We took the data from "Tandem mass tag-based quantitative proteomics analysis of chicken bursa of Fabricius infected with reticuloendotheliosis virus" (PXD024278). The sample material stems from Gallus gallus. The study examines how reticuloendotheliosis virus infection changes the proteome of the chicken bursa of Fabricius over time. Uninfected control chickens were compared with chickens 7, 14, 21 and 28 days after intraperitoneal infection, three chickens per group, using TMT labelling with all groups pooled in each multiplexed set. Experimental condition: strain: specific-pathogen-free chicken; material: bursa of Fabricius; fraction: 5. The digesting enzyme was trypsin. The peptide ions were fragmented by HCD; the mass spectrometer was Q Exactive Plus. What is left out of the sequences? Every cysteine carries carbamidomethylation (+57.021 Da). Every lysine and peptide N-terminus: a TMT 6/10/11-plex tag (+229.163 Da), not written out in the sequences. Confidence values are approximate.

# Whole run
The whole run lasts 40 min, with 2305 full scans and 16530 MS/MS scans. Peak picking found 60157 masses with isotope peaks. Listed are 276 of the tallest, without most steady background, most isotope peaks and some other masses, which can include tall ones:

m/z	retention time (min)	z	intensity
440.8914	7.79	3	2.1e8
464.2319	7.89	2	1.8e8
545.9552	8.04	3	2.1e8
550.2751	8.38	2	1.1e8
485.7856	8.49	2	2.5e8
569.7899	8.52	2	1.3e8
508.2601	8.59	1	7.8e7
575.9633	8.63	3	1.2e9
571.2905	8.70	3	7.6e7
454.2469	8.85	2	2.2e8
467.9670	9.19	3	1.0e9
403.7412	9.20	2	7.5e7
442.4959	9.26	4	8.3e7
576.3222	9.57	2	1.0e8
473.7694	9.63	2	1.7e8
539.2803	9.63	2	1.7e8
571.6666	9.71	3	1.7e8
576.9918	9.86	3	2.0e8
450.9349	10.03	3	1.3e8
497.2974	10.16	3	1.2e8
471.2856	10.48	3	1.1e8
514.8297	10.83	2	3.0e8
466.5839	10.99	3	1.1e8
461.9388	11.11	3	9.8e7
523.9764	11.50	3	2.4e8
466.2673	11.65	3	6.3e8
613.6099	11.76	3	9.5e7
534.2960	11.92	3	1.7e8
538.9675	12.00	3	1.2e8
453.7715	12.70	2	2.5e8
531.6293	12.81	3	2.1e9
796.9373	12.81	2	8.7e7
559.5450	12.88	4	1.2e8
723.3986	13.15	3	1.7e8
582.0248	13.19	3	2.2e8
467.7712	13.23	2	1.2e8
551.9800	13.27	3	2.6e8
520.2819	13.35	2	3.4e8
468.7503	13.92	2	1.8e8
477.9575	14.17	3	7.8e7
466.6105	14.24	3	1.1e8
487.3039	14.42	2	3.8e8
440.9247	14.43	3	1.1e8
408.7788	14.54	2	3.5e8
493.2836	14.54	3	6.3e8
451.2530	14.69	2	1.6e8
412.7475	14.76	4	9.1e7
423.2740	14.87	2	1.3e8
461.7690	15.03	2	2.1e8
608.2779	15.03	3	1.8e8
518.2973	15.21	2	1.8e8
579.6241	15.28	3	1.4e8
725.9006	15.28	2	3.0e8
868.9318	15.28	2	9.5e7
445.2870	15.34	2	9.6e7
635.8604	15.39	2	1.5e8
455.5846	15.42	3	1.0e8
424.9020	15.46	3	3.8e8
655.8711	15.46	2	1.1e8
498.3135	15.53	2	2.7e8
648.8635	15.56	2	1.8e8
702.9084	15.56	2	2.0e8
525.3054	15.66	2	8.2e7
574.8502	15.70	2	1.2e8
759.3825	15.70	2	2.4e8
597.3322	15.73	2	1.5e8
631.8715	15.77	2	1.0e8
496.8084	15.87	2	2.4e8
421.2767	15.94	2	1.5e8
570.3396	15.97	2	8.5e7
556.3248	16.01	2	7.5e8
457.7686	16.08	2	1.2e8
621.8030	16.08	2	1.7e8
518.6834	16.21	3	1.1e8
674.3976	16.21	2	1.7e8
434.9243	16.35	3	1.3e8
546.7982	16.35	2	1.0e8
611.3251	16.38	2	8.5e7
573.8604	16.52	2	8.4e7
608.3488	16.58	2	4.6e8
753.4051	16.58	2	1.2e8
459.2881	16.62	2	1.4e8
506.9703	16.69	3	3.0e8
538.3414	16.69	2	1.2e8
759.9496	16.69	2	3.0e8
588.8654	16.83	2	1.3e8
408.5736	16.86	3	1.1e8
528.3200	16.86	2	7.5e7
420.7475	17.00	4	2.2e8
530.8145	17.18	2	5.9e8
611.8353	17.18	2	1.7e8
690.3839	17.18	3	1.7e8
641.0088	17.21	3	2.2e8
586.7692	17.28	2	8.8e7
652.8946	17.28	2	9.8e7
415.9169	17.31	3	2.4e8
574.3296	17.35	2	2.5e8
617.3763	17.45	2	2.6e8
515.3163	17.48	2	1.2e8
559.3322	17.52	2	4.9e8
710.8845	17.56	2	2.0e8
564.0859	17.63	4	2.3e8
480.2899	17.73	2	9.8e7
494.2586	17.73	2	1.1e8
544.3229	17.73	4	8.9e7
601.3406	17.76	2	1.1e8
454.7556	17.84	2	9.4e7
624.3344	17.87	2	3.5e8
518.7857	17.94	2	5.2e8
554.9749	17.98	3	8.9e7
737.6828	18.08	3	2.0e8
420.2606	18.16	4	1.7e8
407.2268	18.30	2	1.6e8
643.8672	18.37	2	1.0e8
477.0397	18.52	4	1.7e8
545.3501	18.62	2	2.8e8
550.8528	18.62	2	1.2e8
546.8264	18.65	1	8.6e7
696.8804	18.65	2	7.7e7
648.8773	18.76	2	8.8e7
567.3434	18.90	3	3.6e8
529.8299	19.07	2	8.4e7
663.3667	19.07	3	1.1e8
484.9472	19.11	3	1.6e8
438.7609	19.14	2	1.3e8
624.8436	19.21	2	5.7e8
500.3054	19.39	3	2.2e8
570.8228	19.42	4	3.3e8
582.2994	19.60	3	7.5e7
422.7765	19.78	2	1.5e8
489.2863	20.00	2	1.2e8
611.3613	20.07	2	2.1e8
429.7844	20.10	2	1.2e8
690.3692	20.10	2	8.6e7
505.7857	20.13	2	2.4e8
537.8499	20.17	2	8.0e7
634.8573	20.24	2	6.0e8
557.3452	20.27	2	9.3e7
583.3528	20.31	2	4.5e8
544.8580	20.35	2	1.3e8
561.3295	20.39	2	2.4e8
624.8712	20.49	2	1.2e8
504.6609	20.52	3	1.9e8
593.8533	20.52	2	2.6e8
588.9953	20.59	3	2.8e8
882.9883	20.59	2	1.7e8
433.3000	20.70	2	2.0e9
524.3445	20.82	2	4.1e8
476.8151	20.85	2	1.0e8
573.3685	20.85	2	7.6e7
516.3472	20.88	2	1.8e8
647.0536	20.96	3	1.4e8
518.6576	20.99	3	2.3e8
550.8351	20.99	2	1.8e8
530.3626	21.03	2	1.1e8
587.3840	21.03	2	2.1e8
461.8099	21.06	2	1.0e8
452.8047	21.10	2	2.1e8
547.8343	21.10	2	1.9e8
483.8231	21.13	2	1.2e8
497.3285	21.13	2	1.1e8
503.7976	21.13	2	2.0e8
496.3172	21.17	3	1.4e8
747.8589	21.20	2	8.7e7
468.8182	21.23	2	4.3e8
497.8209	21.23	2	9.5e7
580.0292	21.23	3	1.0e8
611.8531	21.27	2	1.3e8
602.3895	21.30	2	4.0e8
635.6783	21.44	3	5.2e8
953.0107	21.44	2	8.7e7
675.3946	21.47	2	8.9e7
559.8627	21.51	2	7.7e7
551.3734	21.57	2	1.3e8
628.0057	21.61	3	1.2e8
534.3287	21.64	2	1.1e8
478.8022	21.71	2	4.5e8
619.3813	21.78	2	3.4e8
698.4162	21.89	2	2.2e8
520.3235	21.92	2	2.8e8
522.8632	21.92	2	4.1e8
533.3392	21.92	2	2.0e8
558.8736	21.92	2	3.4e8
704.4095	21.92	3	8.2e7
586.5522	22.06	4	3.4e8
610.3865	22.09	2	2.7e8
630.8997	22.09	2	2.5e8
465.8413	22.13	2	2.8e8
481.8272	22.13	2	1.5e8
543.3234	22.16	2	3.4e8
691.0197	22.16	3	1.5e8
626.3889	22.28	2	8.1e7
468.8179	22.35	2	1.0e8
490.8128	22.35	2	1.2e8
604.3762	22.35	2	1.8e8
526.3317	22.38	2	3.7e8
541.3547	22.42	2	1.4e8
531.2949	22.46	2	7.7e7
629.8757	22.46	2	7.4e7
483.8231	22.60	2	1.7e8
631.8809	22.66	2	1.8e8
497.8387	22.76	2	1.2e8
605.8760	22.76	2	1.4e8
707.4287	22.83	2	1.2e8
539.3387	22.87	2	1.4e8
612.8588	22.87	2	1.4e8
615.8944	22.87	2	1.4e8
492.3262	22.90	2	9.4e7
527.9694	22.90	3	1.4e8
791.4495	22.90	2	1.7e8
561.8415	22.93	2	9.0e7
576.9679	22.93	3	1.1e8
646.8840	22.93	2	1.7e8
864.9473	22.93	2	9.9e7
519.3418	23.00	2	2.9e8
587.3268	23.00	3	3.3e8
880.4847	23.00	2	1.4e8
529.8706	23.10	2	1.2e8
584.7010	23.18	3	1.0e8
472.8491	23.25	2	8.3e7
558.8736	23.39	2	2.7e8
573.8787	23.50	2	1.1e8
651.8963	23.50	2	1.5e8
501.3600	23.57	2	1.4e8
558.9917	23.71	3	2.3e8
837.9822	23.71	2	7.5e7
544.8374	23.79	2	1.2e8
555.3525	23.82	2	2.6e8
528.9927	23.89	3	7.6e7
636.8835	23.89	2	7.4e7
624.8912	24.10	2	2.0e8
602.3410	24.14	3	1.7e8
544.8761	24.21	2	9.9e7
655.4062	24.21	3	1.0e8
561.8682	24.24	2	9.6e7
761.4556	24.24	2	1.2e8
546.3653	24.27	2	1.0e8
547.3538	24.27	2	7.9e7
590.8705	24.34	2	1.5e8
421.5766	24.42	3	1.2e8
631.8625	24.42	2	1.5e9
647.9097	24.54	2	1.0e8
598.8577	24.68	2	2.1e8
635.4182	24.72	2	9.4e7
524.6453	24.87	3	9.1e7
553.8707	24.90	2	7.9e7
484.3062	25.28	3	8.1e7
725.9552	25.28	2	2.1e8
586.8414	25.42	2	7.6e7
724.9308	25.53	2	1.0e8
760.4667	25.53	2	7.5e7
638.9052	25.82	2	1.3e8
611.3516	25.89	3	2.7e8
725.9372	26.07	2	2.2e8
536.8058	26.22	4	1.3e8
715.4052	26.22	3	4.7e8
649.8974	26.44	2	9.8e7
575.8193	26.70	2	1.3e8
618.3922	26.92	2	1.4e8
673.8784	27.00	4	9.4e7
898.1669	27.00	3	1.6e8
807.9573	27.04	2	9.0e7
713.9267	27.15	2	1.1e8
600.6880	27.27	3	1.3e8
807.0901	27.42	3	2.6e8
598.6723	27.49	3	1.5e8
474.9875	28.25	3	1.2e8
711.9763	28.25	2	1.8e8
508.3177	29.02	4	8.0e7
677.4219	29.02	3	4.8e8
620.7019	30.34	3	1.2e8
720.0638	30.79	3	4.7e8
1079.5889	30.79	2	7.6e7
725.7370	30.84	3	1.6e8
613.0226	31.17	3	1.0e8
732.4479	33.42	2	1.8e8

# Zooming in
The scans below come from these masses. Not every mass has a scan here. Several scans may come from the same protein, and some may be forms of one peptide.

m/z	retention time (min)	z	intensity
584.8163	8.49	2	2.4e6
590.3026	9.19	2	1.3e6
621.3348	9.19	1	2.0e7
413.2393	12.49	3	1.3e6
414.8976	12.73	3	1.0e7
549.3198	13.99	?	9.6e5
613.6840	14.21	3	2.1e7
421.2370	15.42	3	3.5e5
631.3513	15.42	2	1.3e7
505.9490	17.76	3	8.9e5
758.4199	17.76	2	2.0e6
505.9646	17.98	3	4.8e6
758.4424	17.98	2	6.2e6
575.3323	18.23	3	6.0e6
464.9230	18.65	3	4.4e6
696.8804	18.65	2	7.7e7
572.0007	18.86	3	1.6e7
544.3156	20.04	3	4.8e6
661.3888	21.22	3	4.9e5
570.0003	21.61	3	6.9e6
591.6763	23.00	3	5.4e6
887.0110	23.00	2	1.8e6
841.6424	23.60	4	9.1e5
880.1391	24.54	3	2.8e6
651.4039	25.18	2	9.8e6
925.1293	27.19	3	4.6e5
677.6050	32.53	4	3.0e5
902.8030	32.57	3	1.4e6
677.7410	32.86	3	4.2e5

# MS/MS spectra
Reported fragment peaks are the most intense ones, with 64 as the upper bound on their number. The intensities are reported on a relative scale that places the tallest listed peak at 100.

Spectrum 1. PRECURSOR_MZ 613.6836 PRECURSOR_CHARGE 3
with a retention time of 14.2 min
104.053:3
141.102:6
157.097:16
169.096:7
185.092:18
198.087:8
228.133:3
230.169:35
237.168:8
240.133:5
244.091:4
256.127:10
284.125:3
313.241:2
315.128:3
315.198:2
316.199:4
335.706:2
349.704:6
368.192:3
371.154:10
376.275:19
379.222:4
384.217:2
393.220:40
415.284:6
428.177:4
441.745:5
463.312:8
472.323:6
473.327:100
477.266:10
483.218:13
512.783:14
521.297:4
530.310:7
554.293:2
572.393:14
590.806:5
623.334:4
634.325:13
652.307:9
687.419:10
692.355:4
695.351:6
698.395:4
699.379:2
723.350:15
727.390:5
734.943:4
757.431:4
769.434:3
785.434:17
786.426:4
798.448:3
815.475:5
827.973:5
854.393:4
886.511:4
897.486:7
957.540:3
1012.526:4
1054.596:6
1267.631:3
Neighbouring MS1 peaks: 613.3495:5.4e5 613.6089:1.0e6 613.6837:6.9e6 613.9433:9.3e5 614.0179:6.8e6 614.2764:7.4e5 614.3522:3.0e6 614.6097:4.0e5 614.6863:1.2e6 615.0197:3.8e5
Ions assigned:
- 376.275: y_1
- 473.327: y_2
- 237.168: y_2(2+)
- 572.393: y_3
- 590.806: b_6(2+)
- 1267.631: b_7
- 634.325: b_7(2+)
- 230.169: cleaved tag
Peptide candidates:
- FDNGKCSVPK | 30%

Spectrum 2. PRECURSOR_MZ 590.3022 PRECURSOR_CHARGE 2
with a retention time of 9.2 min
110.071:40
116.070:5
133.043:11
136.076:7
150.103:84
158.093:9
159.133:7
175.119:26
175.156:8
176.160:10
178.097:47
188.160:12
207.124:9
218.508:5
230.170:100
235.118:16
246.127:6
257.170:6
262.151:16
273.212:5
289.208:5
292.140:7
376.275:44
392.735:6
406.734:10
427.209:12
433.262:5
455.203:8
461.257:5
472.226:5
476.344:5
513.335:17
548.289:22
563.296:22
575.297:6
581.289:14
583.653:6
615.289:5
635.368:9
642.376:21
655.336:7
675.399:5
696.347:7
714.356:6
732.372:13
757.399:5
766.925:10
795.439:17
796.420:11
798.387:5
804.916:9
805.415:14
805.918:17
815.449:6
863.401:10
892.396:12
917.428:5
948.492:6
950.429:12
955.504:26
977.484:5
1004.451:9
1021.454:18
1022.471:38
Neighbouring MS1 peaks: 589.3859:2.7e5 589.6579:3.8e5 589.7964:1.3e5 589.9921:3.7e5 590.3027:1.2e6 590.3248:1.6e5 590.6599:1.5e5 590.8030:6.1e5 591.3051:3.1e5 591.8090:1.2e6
Ions assigned:
- 175.119: y_1
- 863.401: y_8
- 461.257: b_3
- 548.289: b_4
- 732.372: b_6
- 892.396: b_7
- 158.093: y_1-NH3
- 615.289: y_5-NH3
- 714.356: b_6-H2O
- 289.208: a_1
- 433.262: a_3
- 581.289: precursor-H2O(2+)
- 133.043: imm. C(cam)
- 230.170: cleaved tag
Peptide candidates:
- SGSSPSCLR | 85%

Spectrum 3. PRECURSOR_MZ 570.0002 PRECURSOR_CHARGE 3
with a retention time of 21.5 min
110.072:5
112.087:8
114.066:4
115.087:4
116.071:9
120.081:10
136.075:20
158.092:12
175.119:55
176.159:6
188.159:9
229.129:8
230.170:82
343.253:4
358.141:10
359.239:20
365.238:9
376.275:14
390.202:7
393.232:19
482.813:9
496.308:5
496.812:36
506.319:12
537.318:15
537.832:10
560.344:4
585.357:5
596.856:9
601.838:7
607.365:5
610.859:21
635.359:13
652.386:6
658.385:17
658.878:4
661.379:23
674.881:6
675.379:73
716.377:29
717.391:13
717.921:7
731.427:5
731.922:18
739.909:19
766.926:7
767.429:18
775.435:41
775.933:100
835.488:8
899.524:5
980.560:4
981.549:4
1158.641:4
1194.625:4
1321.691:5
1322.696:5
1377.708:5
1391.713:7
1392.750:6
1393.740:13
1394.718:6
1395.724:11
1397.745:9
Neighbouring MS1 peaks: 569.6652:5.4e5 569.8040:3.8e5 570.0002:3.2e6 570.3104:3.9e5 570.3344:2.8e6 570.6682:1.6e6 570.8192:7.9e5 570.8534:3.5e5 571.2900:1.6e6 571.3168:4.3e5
Ions assigned:
- 175.119: y_1
- 359.239: y_3
- 716.377: y_6
- 537.318: y_7(2+)
- 601.838: y_8(2+)
- 658.385: y_9(2+)
- 393.232: b_1
- 506.319: b_2
- 635.359: b_3
- 496.812: b_4(2+)
- 610.859: b_6(2+)
- 675.379: b_7(2+)
- 731.922: b_8(2+)
- 158.092: y_1-NH3
- 229.129: y_2-NH3
- 365.238: a_1
- 607.365: a_3
- 358.141: internal-PME
- 112.087: imm. R-NH3
- 136.075: imm. Y
- 230.170: cleaved tag
Peptide candidates:
- YLEKPMEIAR | 99%

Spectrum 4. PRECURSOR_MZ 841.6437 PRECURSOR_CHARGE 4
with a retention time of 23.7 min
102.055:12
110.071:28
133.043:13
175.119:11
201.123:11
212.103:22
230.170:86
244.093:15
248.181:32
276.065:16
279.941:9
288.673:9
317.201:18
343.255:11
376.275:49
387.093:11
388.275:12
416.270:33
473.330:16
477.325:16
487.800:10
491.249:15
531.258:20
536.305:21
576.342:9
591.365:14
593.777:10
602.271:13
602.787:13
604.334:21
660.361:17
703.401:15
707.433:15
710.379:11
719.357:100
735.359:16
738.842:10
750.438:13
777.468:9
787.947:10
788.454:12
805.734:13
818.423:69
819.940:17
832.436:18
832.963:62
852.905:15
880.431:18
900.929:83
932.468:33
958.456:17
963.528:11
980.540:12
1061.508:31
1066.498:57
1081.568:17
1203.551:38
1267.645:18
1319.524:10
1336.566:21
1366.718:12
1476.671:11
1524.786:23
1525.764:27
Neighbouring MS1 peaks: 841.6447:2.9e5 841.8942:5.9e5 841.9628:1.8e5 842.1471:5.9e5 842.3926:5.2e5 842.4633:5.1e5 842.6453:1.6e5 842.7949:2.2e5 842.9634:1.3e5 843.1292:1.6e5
Ions assigned:
- 376.275: y_1
- 477.325: y_2
- 591.365: y_3
- 880.431: y_5
- 1066.498: y_7
- 1203.551: y_8
- 1476.671: y_10
- 738.842: y_10(2+)
- 900.929: y_13(2+)
- 491.249: b_2
- 604.334: b_3
- 719.357: b_4
- 818.423: b_5
- 932.468: b_6
- 1061.508: b_7
- 1336.566: b_9
- 576.342: a_3
- 212.103: internal-NP
- 244.093: internal-NE
- 276.065: internal-CD
- 735.359: internal-PNICLH
- 102.055: imm. E
- 110.071: imm. H
- 133.043: imm. C(cam)
- 230.170: cleaved tag
Peptide candidates:
- TCIDVNECDLNPNICLHGECENTK | 99%

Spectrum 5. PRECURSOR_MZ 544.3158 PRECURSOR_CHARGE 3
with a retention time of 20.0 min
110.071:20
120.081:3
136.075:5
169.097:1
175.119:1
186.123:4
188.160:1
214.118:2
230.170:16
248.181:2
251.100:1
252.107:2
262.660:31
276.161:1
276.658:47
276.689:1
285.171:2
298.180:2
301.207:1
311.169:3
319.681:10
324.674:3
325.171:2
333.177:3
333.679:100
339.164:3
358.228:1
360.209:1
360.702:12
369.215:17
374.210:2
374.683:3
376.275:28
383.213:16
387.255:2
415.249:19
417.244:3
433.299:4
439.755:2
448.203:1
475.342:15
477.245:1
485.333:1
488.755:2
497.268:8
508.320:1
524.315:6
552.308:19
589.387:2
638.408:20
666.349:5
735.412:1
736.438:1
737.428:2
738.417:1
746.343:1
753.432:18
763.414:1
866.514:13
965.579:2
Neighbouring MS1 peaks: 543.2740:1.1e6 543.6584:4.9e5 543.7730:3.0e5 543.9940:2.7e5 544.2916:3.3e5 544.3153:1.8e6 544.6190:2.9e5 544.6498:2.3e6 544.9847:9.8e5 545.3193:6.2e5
Ions assigned:
- 376.275: y_1
- 475.342: y_2
- 638.408: y_3
- 753.432: y_4
- 866.514: y_5
- 965.579: y_6
- 301.207: b_1
- 358.228: b_2
- 415.249: b_3
- 552.308: b_4
- 276.658: b_4(2+)
- 666.349: b_5
- 333.679: b_5(2+)
- 383.213: b_6(2+)
- 439.755: b_7(2+)
- 497.268: b_8(2+)
- 324.674: b_5-H2O(2+)
- 374.210: b_6-H2O(2+)
- 488.755: b_8-NH3(2+)
- 387.255: a_3
- 524.315: a_4
- 186.123: internal-NV-CO
- 214.118: internal-NV
- 252.107: internal-HN
- 110.071: imm. H
- 136.075: imm. Y
- 230.170: cleaved tag
Peptide candidates:
- AGGHNVLDYVK | 99%

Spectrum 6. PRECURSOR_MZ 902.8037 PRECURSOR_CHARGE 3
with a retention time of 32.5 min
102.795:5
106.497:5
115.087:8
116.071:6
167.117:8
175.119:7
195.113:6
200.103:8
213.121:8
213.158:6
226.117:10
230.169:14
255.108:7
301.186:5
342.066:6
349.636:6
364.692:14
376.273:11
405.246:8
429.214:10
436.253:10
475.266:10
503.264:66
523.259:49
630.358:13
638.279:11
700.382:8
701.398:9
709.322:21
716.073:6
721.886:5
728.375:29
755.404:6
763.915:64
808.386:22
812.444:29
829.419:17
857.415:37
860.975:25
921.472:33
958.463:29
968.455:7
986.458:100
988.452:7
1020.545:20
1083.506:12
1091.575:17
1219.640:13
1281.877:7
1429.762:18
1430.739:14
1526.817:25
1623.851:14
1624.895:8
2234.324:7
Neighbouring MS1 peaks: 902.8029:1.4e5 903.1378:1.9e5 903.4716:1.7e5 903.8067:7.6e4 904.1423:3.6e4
Ions assigned:
- 175.119: y_1
- 523.259: y_4
- 638.279: y_5
- 709.322: y_6
- 808.386: y_7
- 921.472: y_8
- 1020.545: y_9
- 1091.575: y_10
- 1219.640: y_11
- 1429.762: y_13
- 1526.817: y_14
- 763.915: y_14(2+)
- 1623.851: y_15
- 812.444: y_15(2+)
- 860.975: y_16(2+)
- 503.264: b_3
- 728.375: b_5
- 857.415: b_6
- 986.458: b_7
- 1083.506: b_8
- 755.404: y_14-NH3(2+)
- 968.455: b_7-H2O
- 475.266: a_3
- 700.382: a_5
- 829.419: a_6
- 958.463: a_7
- 167.117: internal-PP-CO
- 195.113: internal-PP
- 200.103: internal-QA
- 213.158: internal-VL
- 226.117: internal-PQ
- 405.246: internal-PPPL
- 436.253: internal-PPLQ
- 630.358: internal-PPPPLQ
- 230.169: cleaved tag
Peptide candidates:
- GSEPQEEPPPPLQAVLVADSFNR | 99%

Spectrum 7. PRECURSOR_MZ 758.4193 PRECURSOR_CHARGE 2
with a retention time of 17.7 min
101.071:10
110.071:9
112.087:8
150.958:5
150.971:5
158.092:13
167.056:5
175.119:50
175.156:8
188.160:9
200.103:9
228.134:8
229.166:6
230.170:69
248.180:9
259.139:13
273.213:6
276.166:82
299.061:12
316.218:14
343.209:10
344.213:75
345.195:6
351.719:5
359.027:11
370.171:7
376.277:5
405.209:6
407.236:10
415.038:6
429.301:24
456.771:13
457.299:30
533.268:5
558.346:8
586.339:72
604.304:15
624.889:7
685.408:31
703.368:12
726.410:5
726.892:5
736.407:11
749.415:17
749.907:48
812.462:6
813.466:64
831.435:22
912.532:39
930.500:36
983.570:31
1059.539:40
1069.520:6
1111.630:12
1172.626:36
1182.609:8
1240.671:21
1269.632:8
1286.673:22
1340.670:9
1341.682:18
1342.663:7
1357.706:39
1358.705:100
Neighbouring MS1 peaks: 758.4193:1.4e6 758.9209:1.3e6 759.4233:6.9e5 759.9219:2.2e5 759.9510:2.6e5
Ions assigned:
- 175.119: y_1
- 276.166: y_2
- 405.209: y_3
- 533.268: y_4
- 604.304: y_5
- 703.368: y_6
- 831.435: y_7
- 930.500: y_8
- 1059.539: y_9
- 1172.626: y_10
- 344.213: b_1
- 457.299: b_2
- 586.339: b_3
- 685.408: b_4
- 813.466: b_5
- 912.532: b_6
- 983.570: b_7
- 1111.630: b_8
- 1240.671: b_9
- 158.092: y_1-NH3
- 259.139: y_2-NH3
- 316.218: a_1
- 429.301: a_2
- 558.346: a_3
- 749.415: precursor-H2O(2+)
- 749.907: precursor-NH3(2+)
- 200.103: internal-AQ
- 228.134: internal-VQ
- 101.071: imm. Q
- 112.087: imm. R-NH3
- 230.170: cleaved tag
Peptide candidates:
- NIEVQVAQETR | 99%

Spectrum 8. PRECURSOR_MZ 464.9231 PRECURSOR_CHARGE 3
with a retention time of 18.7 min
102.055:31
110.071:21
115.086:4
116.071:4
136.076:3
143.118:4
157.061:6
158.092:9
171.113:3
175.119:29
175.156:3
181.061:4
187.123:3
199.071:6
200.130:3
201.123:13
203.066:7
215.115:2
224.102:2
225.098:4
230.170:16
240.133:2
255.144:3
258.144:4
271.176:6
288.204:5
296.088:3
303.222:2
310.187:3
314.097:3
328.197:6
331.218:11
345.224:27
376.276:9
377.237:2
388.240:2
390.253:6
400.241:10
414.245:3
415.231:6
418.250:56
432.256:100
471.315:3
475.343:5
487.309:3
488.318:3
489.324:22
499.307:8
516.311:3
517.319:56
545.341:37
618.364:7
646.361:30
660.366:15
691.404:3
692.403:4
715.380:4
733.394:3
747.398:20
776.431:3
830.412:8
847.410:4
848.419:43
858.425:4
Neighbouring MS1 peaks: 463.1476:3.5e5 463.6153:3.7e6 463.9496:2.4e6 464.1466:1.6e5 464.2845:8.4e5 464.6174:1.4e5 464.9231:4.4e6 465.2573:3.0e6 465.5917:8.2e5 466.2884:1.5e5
Ions assigned:
- 175.119: y_1
- 288.204: y_2
- 345.224: y_3
- 432.256: y_4
- 545.341: y_5
- 660.366: y_6
- 747.398: y_7
- 331.218: b_1
- 418.250: b_2
- 517.319: b_3
- 646.361: b_4
- 733.394: b_5
- 848.419: b_6
- 158.092: y_1-NH3
- 271.176: y_2-NH3
- 328.197: y_3-NH3
- 414.245: y_4-H2O
- 415.231: y_4-NH3
- 858.425: y_8-H2O
- 400.241: b_2-H2O
- 499.307: b_3-H2O
- 715.380: b_5-H2O
- 830.412: b_6-H2O
- 303.222: a_1
- 390.253: a_2
- 489.324: a_3
- 618.364: a_4
- 143.118: internal-GL-CO
- 171.113: internal-GL
- 201.123: internal-IS
- 203.066: internal-SD
- 240.133: internal-ISG-H2O
- 258.144: internal-ISG
- 102.055: imm. E
- 230.170: cleaved tag
Peptide candidates:
- TSVESDISGLR | 99%

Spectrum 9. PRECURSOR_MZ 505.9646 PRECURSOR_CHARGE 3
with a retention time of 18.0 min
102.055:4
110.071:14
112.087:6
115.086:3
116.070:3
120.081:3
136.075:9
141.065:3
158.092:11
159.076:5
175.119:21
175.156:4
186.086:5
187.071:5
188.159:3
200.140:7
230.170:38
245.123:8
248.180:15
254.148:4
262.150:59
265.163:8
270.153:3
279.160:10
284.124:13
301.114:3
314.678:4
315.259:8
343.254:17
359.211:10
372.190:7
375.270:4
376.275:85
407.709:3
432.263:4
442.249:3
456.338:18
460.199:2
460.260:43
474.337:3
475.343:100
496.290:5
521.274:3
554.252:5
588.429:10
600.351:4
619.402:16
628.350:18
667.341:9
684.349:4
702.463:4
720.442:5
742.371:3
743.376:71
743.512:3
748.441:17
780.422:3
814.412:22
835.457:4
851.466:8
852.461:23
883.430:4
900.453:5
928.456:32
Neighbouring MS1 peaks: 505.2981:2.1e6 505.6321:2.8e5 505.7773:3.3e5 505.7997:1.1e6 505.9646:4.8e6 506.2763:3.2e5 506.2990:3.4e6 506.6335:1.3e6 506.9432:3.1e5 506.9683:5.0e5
Ions assigned:
- 376.275: y_1
- 475.343: y_2
- 588.429: y_3
- 702.463: y_4
- 359.211: b_1
- 460.260: b_2
- 628.350: b_4
- 743.376: b_5
- 814.412: b_6
- 928.456: b_7
- 442.249: b_2-H2O
- 432.263: a_2
- 600.351: a_4
- 158.092: internal-AN-CO
- 159.076: internal-AD-CO
- 186.086: internal-AN
- 187.071: internal-AD
- 284.124: internal-PAD
- 301.114: internal-DAN
- 102.055: imm. E
- 230.170: cleaved tag
Peptide candidates:
- ETPADANIVK | 99%

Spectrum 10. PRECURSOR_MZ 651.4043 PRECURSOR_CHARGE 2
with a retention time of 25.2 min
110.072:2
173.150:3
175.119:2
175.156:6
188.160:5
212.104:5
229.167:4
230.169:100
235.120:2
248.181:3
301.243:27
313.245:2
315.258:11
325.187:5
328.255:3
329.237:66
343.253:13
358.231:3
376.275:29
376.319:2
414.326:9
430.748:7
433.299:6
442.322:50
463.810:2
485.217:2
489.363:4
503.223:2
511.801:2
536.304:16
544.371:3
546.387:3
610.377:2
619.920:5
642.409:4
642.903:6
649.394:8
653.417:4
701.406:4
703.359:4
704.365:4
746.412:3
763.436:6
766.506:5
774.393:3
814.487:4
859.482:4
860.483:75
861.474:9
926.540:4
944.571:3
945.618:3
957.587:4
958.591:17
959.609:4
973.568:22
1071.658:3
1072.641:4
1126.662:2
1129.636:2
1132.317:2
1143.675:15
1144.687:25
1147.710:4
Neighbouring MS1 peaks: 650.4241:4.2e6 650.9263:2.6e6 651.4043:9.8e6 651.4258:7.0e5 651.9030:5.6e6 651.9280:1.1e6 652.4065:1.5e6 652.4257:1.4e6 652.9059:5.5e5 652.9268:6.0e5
Ions assigned:
- 376.275: y_1
- 536.304: y_2
- 649.394: y_3
- 763.436: y_4
- 860.483: y_5
- 430.748: y_5(2+)
- 973.568: y_6
- 329.237: b_1
- 442.322: b_2
- 653.417: b_4
- 766.506: b_5
- 926.540: b_6
- 746.412: y_4-NH3
- 301.243: a_1
- 414.326: a_2
- 212.104: internal-PN
- 325.187: internal-LPN
- 485.217: internal-PNLC
- 230.169: cleaved tag
Peptide candidates:
- VLPNLCK | 99%

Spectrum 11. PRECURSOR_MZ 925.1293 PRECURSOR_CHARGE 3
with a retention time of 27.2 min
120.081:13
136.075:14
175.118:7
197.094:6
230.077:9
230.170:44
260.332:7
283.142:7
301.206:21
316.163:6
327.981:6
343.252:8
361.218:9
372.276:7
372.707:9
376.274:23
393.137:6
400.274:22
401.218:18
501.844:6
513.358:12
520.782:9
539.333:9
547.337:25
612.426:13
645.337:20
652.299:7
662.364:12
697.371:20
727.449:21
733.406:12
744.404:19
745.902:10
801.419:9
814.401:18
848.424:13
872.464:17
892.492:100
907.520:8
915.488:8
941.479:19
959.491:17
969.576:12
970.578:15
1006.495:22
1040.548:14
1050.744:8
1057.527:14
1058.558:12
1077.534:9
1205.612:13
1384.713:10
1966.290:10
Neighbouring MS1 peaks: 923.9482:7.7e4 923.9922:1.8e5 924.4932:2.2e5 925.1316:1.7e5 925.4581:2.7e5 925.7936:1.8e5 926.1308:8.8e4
Ions assigned:
- 376.274: y_1
- 547.337: y_3
- 662.364: y_4
- 733.406: y_5
- 848.424: y_6
- 1006.495: y_8
- 1077.534: y_9
- 645.337: b_5
- 744.404: b_6
- 801.419: b_7
- 872.464: b_8
- 959.491: b_9
- 1058.558: b_10
- 941.479: b_9-H2O
- 1040.548: b_10-H2O
- 393.137: internal-YND
- 120.081: imm. F
- 136.075: imm. Y
- 230.170: cleaved tag
Peptide candidates:
- DGGSVVGASVFYNDVAGTDADGNK | 99%
Likely interfering peptide: AVLVDLEPGTM[+15.9949]DSVR, charge 2, m/z 923.99; its peaks: y_1 175.118, y_3 361.218, b_2 400.274, b_3 513.358, b_4 612.426, b_5 727.449, b_7 969.576

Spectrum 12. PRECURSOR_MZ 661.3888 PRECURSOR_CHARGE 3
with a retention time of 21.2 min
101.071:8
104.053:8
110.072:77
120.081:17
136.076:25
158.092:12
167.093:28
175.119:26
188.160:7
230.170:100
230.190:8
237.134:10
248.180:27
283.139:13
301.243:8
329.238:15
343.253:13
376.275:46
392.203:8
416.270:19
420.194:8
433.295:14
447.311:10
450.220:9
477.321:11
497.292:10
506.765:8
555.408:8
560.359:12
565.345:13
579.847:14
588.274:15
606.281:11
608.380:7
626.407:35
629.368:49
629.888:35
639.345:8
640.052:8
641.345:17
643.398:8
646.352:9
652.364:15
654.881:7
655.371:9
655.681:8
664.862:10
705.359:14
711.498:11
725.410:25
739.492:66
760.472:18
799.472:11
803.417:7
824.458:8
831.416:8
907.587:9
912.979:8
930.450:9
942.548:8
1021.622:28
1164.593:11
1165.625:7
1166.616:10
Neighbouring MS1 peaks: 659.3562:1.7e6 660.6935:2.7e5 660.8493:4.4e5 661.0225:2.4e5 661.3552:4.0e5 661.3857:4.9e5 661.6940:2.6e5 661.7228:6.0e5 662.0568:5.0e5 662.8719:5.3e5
Ions assigned:
- 376.275: y_1
- 477.321: y_2
- 725.410: y_4
- 329.238: b_1
- 416.270: b_2
- 626.407: b_4
- 739.492: b_5
- 907.587: b_7
- 1021.622: b_8
- 579.847: b_9(2+)
- 560.359: y_3-CH4SO
- 760.472: y_5-CH4SO
- 301.243: a_1
- 711.498: a_5
- 640.052: precursor-CH4SO(3+)
- 283.139: internal-PAN
- 104.053: imm. M
- 110.072: imm. H
- 230.170: cleaved tag
Peptide candidates:
- VSPLLPANHVTM[+15.9949]TK | 99%

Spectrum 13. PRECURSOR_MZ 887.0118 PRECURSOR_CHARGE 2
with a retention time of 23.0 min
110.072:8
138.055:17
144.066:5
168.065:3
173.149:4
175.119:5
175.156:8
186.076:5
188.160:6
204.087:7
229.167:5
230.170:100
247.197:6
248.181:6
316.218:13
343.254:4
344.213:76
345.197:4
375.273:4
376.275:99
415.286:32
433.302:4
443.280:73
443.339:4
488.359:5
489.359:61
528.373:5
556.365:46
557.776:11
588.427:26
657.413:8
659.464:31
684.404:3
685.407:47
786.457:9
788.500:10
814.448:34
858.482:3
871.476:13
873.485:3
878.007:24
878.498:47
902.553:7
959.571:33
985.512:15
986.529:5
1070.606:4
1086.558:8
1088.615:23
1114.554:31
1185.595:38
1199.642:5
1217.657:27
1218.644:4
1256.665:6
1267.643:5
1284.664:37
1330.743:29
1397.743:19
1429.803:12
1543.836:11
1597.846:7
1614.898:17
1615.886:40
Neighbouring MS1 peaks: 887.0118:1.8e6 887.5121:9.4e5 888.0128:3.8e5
Ions assigned:
- 376.275: y_1
- 489.359: y_2
- 588.427: y_3
- 659.464: y_4
- 788.500: y_5
- 902.553: y_6
- 959.571: y_7
- 1088.615: y_8
- 1217.657: y_9
- 1330.743: y_10
- 1429.803: y_11
- 344.213: b_1
- 443.280: b_2
- 556.365: b_3
- 685.407: b_4
- 814.448: b_5
- 871.476: b_6
- 985.512: b_7
- 1114.554: b_8
- 1185.595: b_9
- 1284.664: b_10
- 1397.743: b_11
- 1070.606: y_8-H2O
- 1199.642: y_9-H2O
- 1267.643: b_10-NH3
- 316.218: a_1
- 415.286: a_2
- 528.373: a_3
- 657.413: a_4
- 786.457: a_5
- 1086.558: a_8
- 1256.665: a_10
- 878.007: precursor-H2O(2+)
- 878.498: precursor-NH3(2+)
- 230.170: cleaved tag
Peptide candidates:
- NVLEEGNEAVIK | 99%

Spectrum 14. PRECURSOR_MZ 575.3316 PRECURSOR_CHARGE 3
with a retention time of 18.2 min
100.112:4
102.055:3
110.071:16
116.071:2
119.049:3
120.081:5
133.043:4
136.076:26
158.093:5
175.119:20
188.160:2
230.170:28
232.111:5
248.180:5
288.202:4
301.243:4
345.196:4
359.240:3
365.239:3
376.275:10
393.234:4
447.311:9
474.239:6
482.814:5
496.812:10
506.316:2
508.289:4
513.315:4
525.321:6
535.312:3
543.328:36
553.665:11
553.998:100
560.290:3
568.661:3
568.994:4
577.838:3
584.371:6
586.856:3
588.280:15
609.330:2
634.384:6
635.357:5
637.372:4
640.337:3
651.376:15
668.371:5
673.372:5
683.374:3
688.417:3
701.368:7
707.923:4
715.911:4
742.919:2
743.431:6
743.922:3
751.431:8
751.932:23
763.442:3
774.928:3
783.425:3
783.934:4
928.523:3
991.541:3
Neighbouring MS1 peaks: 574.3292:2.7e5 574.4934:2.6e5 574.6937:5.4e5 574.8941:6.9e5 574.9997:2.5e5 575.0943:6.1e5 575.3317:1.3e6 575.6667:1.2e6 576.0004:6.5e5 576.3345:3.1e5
Against scan 3, this peptide measures about 15.99 Da heavier. The peaks in common include that scan's b_1, b_2, b_3, b_4(2+), y_1 and y_3. Shifted by that mass, divided by the ion's charge: scan 3's b_7(2+) to 683.374.
Ions assigned:
- 175.119: y_1
- 359.240: y_3
- 393.234: b_1
- 506.316: b_2
- 635.357: b_3
- 496.812: b_4(2+)
- 683.374: b_7(2+)
- 158.093: y_1-NH3
- 668.371: y_6-CH4SO
- 365.239: a_1
- 553.998: precursor-CH4SO(3+)
- 102.055: imm. E
- 136.076: imm. Y
- 230.170: cleaved tag
Peptide candidates:
- YLEKPM[+15.9949]EIAR | 98%

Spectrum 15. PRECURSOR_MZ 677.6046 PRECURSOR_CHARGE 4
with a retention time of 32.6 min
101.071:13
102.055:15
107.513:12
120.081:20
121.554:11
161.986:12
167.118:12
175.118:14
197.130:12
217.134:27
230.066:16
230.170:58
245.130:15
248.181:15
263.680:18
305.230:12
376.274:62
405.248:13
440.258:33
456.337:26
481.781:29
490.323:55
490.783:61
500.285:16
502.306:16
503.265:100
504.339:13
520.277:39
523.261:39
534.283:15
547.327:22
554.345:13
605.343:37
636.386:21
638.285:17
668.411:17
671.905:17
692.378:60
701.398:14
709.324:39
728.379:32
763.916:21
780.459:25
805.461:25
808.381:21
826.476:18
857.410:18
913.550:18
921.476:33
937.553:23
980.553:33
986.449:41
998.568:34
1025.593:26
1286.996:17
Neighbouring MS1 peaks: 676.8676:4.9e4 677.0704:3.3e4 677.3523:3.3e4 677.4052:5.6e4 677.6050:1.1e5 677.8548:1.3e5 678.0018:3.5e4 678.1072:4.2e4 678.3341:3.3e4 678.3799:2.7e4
Ions assigned:
- 175.118: y_1
- 523.261: y_4
- 638.285: y_5
- 709.324: y_6
- 808.381: y_7
- 921.476: y_8
- 763.916: y_14(2+)
- 503.265: b_3
- 728.379: b_5
- 857.410: b_6
- 986.449: b_7
- 405.248: internal-PPPL
- 101.071: imm. Q
- 102.055: imm. E
- 120.081: imm. F
- 230.170: cleaved tag
Peptide candidates:
- GSEPQEEPPPPLQAVLVADSFNR via the M+1 peak | 99%

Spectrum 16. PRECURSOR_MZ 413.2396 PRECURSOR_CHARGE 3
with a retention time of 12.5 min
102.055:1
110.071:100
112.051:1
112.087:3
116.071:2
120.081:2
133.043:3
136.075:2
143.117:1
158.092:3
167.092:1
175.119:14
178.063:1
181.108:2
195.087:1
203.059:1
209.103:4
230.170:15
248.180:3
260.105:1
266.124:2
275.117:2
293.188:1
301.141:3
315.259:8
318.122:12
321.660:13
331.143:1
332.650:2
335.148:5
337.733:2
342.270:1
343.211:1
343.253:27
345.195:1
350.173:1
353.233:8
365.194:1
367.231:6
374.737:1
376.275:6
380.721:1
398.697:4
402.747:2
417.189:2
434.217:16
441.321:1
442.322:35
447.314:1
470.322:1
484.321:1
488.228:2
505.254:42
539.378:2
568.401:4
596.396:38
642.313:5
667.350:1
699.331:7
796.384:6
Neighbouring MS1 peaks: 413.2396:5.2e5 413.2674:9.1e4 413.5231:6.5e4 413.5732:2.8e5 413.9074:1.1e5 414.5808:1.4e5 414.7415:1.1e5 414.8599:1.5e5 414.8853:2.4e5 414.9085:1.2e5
Ions assigned:
- 175.119: y_1
- 335.148: y_2
- 434.217: y_3
- 505.254: y_4
- 642.313: y_5
- 321.660: y_5(2+)
- 699.331: y_6
- 350.173: y_6(2+)
- 796.384: y_7
- 398.697: y_7(2+)
- 343.253: b_1
- 442.322: b_2
- 539.378: b_3
- 596.396: b_4
- 367.231: b_5(2+)
- 402.747: b_6(2+)
- 158.092: y_1-NH3
- 318.122: y_2-NH3
- 417.189: y_3-NH3
- 488.228: y_4-NH3
- 315.259: a_1
- 568.401: a_4
- 167.092: internal-GH-CO
- 181.108: internal-HA-CO
- 195.087: internal-GH
- 209.103: internal-HA
- 260.105: internal-VC
- 266.124: internal-GHA
- 331.143: internal-AVC
- 365.194: internal-GHAV
- 110.071: imm. H
- 112.087: imm. R-NH3
- 133.043: imm. C(cam)
- 230.170: cleaved tag
Peptide candidates:
- IVPGHAVCR | 99%

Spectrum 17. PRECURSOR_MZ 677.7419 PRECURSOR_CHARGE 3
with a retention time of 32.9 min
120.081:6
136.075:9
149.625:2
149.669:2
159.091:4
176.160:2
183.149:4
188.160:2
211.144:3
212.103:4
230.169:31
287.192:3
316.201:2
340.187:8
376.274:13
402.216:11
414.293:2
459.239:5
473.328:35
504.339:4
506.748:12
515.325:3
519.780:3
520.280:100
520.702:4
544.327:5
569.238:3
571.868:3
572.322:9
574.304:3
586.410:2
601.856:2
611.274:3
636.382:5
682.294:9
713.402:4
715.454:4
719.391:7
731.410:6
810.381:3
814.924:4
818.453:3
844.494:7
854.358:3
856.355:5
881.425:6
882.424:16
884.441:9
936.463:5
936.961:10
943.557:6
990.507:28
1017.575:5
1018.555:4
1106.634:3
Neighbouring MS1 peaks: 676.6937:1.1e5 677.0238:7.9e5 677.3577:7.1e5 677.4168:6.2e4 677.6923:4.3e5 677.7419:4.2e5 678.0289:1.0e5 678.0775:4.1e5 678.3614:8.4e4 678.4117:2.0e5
Ions assigned:
- 376.274: y_1
- 473.328: y_2
- 586.410: y_3
- 715.454: y_4
- 414.293: b_2
- 731.410: b_5
- 844.494: b_6
- 943.557: b_7
- 1106.634: b_8
- 713.402: b_5-H2O
- 340.187: internal-PIE
- 136.075: imm. Y
- 230.169: cleaved tag
Peptide candidates:
- AIESTLVYPIELPK | 99%

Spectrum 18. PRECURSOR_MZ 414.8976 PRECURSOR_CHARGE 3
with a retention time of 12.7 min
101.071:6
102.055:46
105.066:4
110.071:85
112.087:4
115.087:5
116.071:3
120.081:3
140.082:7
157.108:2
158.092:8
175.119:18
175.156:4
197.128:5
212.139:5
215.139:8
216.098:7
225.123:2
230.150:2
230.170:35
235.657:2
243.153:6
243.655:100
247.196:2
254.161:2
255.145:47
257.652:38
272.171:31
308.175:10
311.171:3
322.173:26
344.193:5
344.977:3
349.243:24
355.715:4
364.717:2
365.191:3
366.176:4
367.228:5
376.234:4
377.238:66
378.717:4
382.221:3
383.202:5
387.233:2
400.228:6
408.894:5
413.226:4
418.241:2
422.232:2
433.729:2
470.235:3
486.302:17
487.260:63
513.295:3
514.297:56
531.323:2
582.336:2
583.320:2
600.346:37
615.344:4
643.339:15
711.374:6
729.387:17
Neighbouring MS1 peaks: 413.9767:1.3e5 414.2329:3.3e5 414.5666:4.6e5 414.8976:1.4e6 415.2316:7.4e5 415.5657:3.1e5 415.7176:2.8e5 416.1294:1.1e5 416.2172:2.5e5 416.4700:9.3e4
Ions assigned:
- 175.119: y_1
- 272.171: y_2
- 400.228: y_3
- 487.260: y_4
- 600.346: y_5
- 729.387: y_6
- 433.729: y_7(2+)
- 377.238: b_1
- 514.297: b_2
- 257.652: b_2(2+)
- 643.339: b_3
- 322.173: b_3(2+)
- 378.717: b_4(2+)
- 422.232: b_5(2+)
- 157.108: y_1-H2O
- 158.092: y_1-NH3
- 254.161: y_2-H2O
- 255.145: y_2-NH3
- 382.221: y_3-H2O
- 383.202: y_3-NH3
- 470.235: y_4-NH3
- 582.336: y_5-H2O
- 583.320: y_5-NH3
- 711.374: y_6-H2O
- 413.226: b_5-H2O(2+)
- 349.243: a_1
- 486.302: a_2
- 615.344: a_3
- 408.894: precursor-H2O(3+)
- 216.098: internal-SQ
- 101.071: imm. Q
- 102.055: imm. E
- 110.071: imm. H
- 112.087: imm. R-NH3
- 120.081: imm. F
- 230.170: cleaved tag
Peptide candidates:
- FHELSQPR | 99%

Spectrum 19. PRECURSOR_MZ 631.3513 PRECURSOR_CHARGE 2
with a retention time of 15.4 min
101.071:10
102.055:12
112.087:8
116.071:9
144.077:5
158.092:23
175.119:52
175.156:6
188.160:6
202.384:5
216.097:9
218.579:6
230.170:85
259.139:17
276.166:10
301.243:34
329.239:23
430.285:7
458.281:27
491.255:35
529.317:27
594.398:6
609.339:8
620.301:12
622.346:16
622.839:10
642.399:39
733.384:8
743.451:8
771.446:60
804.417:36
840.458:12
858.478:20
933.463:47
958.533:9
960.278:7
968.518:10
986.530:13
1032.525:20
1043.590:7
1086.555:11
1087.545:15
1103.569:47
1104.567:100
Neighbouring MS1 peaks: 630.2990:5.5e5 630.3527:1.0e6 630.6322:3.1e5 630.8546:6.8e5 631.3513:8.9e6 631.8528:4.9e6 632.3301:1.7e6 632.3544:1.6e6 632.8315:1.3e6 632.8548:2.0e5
Ions assigned:
- 175.119: y_1
- 276.166: y_2
- 491.255: y_4
- 620.301: y_5
- 733.384: y_6
- 804.417: y_7
- 933.463: y_8
- 329.239: b_1
- 458.281: b_2
- 529.317: b_3
- 642.399: b_4
- 771.446: b_5
- 858.478: b_6
- 986.530: b_7
- 158.092: y_1-NH3
- 259.139: y_2-NH3
- 840.458: b_6-H2O
- 968.518: b_7-H2O
- 301.243: a_1
- 430.285: a_2
- 743.451: a_5
- 958.533: a_7
- 622.346: precursor-H2O(2+)
- 622.839: precursor-NH3(2+)
- 216.097: internal-SQ
- 101.071: imm. Q
- 102.055: imm. E
- 112.087: imm. R-NH3
- 230.170: cleaved tag
Peptide candidates:
- VEALESQTR | 99%

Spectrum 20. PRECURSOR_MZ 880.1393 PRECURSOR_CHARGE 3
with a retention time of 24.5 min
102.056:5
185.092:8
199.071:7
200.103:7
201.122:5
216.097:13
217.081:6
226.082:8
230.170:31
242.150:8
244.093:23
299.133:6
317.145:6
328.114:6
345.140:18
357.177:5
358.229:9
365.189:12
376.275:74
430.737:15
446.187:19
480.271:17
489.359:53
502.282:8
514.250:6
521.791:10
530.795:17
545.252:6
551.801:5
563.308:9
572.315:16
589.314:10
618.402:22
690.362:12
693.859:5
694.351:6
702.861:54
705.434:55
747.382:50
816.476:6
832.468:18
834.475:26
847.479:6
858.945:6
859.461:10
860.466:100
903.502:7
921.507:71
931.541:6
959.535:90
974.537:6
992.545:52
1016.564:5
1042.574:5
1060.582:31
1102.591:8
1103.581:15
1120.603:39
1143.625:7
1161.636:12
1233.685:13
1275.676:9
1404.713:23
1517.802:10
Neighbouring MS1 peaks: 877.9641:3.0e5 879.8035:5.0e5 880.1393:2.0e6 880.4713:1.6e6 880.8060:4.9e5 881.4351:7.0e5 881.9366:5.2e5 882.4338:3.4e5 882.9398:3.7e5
Ions assigned: -
Peptide candidates: not identified

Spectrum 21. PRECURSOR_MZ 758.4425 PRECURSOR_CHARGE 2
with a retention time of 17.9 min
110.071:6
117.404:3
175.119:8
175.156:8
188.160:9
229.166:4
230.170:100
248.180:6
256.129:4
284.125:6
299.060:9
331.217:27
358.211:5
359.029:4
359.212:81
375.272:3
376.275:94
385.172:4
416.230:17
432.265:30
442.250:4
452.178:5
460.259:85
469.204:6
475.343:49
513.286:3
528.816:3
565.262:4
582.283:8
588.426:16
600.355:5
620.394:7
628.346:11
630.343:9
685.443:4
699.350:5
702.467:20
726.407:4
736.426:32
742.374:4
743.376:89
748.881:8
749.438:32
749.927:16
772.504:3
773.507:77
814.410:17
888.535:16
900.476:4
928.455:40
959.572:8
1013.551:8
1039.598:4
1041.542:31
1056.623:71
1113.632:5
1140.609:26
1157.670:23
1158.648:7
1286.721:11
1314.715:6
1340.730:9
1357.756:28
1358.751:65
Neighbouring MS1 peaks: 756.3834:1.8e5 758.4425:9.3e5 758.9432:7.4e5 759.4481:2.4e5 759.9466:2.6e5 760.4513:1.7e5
The same neutral mass as scan 9, at another charge and at about the same time. The peaks in common include scan 9's b_4, b_5, b_6, b_7, y_1, y_2, y_3 and y_4.
Ions assigned:
- 376.275: y_1
- 475.343: y_2
- 588.426: y_3
- 702.467: y_4
- 773.507: y_5
- 888.535: y_6
- 959.572: y_7
- 1056.623: y_8
- 528.816: y_8(2+)
- 1157.670: y_9
- 359.212: b_1
- 460.259: b_2
- 628.346: b_4
- 743.376: b_5
- 814.410: b_6
- 928.455: b_7
- 1041.542: b_8
- 1140.609: b_9
- 685.443: y_4-NH3
- 1039.598: y_8-NH3
- 442.250: b_2-H2O
- 331.217: a_1
- 432.265: a_2
- 600.355: a_4
- 1013.551: a_8
- 749.438: precursor-H2O(2+)
- 749.927: precursor-NH3(2+)
- 284.125: internal-PAD
- 385.172: internal-TPAD
- 469.204: internal-PADAN
- 582.283: internal-PADANI
- 230.170: cleaved tag
Peptide candidates:
- ETPADANIVK | 99%

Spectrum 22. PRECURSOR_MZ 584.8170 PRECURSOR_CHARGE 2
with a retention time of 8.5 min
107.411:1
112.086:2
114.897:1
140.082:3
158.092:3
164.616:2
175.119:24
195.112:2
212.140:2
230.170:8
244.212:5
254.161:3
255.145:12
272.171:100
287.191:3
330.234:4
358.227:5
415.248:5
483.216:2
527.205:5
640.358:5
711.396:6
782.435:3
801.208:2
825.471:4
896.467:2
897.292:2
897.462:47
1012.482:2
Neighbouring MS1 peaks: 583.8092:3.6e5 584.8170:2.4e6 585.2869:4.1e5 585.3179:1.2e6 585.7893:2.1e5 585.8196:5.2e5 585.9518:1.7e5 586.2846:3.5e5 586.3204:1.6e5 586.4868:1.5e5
Ions assigned:
- 175.119: y_1
- 272.171: y_2
- 287.191: b_1
- 358.227: b_2
- 415.248: b_3
- 640.358: b_5
- 711.396: b_6
- 782.435: b_7
- 897.462: b_8
- 158.092: y_1-NH3
- 254.161: y_2-H2O
- 255.145: y_2-NH3
- 330.234: a_2
- 483.216: internal-PQAAD
- 112.086: imm. R-NH3
- 230.170: cleaved tag
Peptide candidates:
- GAGPQAADPR | 99%

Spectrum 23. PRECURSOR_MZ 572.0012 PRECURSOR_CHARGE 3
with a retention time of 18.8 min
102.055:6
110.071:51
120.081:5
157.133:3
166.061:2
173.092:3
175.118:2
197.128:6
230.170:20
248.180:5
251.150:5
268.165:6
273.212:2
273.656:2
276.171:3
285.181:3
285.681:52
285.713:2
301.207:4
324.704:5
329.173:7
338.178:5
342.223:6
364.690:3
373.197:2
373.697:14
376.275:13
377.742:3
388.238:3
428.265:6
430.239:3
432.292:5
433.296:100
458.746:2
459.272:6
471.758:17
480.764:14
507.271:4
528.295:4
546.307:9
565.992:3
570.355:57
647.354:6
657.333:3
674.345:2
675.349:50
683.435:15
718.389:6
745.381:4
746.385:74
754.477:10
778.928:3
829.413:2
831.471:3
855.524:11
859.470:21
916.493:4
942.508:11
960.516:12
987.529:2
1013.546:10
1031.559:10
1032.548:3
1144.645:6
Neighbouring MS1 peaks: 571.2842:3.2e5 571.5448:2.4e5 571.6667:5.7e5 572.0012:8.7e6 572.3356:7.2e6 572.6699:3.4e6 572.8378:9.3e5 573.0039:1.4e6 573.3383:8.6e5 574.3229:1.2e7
Ions assigned:
- 376.275: y_1
- 433.296: y_2
- 570.355: y_3
- 285.681: y_3(2+)
- 683.435: y_4
- 342.223: y_4(2+)
- 754.477: y_5
- 377.742: y_5(2+)
- 855.524: y_6
- 428.265: y_6(2+)
- 301.207: b_1
- 388.238: b_2
- 459.272: b_3
- 546.307: b_4
- 675.349: b_5
- 746.385: b_6
- 859.470: b_7
- 960.516: b_8
- 1031.559: b_9
- 1144.645: b_10
- 528.295: b_4-H2O
- 657.333: b_5-H2O
- 942.508: b_8-H2O
- 1013.546: b_9-H2O
- 273.212: a_1
- 647.354: a_5
- 718.389: a_6
- 831.471: a_7
- 565.992: precursor-H2O(3+)
- 173.092: internal-TA
- 251.150: internal-LH
- 102.055: imm. E
- 110.071: imm. H
- 230.170: cleaved tag
Peptide candidates:
- ASASEAITALHGK | 99%

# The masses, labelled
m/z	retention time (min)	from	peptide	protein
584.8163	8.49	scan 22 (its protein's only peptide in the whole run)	GAGPQAADPR	ZC3H8 (rests on one peptide)
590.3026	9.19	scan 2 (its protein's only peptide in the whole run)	SGSSPSCLR	BACH2 (rests on one peptide)
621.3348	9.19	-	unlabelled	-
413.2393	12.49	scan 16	IVPGHAVCR	Semaphorin 4C (A0A8V0ZKQ5)
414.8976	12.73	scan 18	FHELSQPR	SPAG9
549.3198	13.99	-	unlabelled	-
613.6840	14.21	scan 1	FDNGKCSVPK (only a guess)	FBN3, if the peptide is right
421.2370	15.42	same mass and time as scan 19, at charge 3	VEALESQTR	SPAG9
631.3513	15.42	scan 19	VEALESQTR	SPAG9
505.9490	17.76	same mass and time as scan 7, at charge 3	NIEVQVAQETR	SPAG9
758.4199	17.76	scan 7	NIEVQVAQETR	SPAG9
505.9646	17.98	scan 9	ETPADANIVK	IARS2
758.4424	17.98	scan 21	ETPADANIVK	IARS2
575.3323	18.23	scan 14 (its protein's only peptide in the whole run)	YLEKPM[+15.9949]EIAR	STAT3 (rests on one peptide)
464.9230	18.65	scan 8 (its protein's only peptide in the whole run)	TSVESDISGLR	KRT18 (or a close relative) (rests on one peptide)
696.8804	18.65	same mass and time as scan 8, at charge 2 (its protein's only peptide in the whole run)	TSVESDISGLR	KRT18 (or a close relative) (rests on one peptide)
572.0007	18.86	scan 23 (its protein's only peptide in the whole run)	ASASEAITALHGK	RRM domain-containing protein (Q5ZK78) (rests on one peptide)
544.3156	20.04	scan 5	AGGHNVLDYVK	IARS2
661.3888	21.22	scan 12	VSPLLPANHVTM[+15.9949]TK	IARS2
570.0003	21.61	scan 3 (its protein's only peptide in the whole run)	YLEKPMEIAR	STAT3 (rests on one peptide)
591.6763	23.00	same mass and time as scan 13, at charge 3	NVLEEGNEAVIK	IARS2
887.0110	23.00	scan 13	NVLEEGNEAVIK	IARS2
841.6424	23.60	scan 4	TCIDVNECDLNPNICLHGECENTK	FBN3
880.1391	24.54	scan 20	unlabelled	-
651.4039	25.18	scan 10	VLPNLCK	FBN3
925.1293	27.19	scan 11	DGGSVVGASVFYNDVAGTDADGNK	SPAG9
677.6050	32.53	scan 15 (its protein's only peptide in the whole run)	GSEPQEEPPPPLQAVLVADSFNR via the M+1 peak	EIF2B5 (rests on one peptide)
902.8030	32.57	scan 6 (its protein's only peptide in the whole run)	GSEPQEEPPPPLQAVLVADSFNR	EIF2B5 (rests on one peptide)
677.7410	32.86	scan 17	AIESTLVYPIELPK	Semaphorin 4C (A0A8V0ZKQ5)

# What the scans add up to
- Scans 4 and 10: 2 peptides of Fibrillin 3 (FBN3, A0A8V1AI65). These scans cover residues 1022-1045 and 2155-2161 of its 2611 residues. Scan 1 may belong here too.
- Scans 5, 9, 12, 13 and 21: 4 peptides of Isoleucine--tRNA ligase, mitochondrial (IARS2, Q5ZKA2). These scans cover residues 358-371, 419-430, 567-577 and 933-942 of its 1000 residues.
- Scans 7, 11, 18 and 19: 4 peptides of C-Jun-amino-terminal kinase-interacting protein 4 (SPAG9, A0A8V1AMS4). These scans cover residues 122-130, 247-254, 316-326 and 703-726 of its 1318 residues.
- Scans 16 and 17: 2 peptides of Semaphorin 4C (LOC107049953, A0A8V0ZKQ5). These scans cover residues 698-711 and 745-753 of its 831 residues.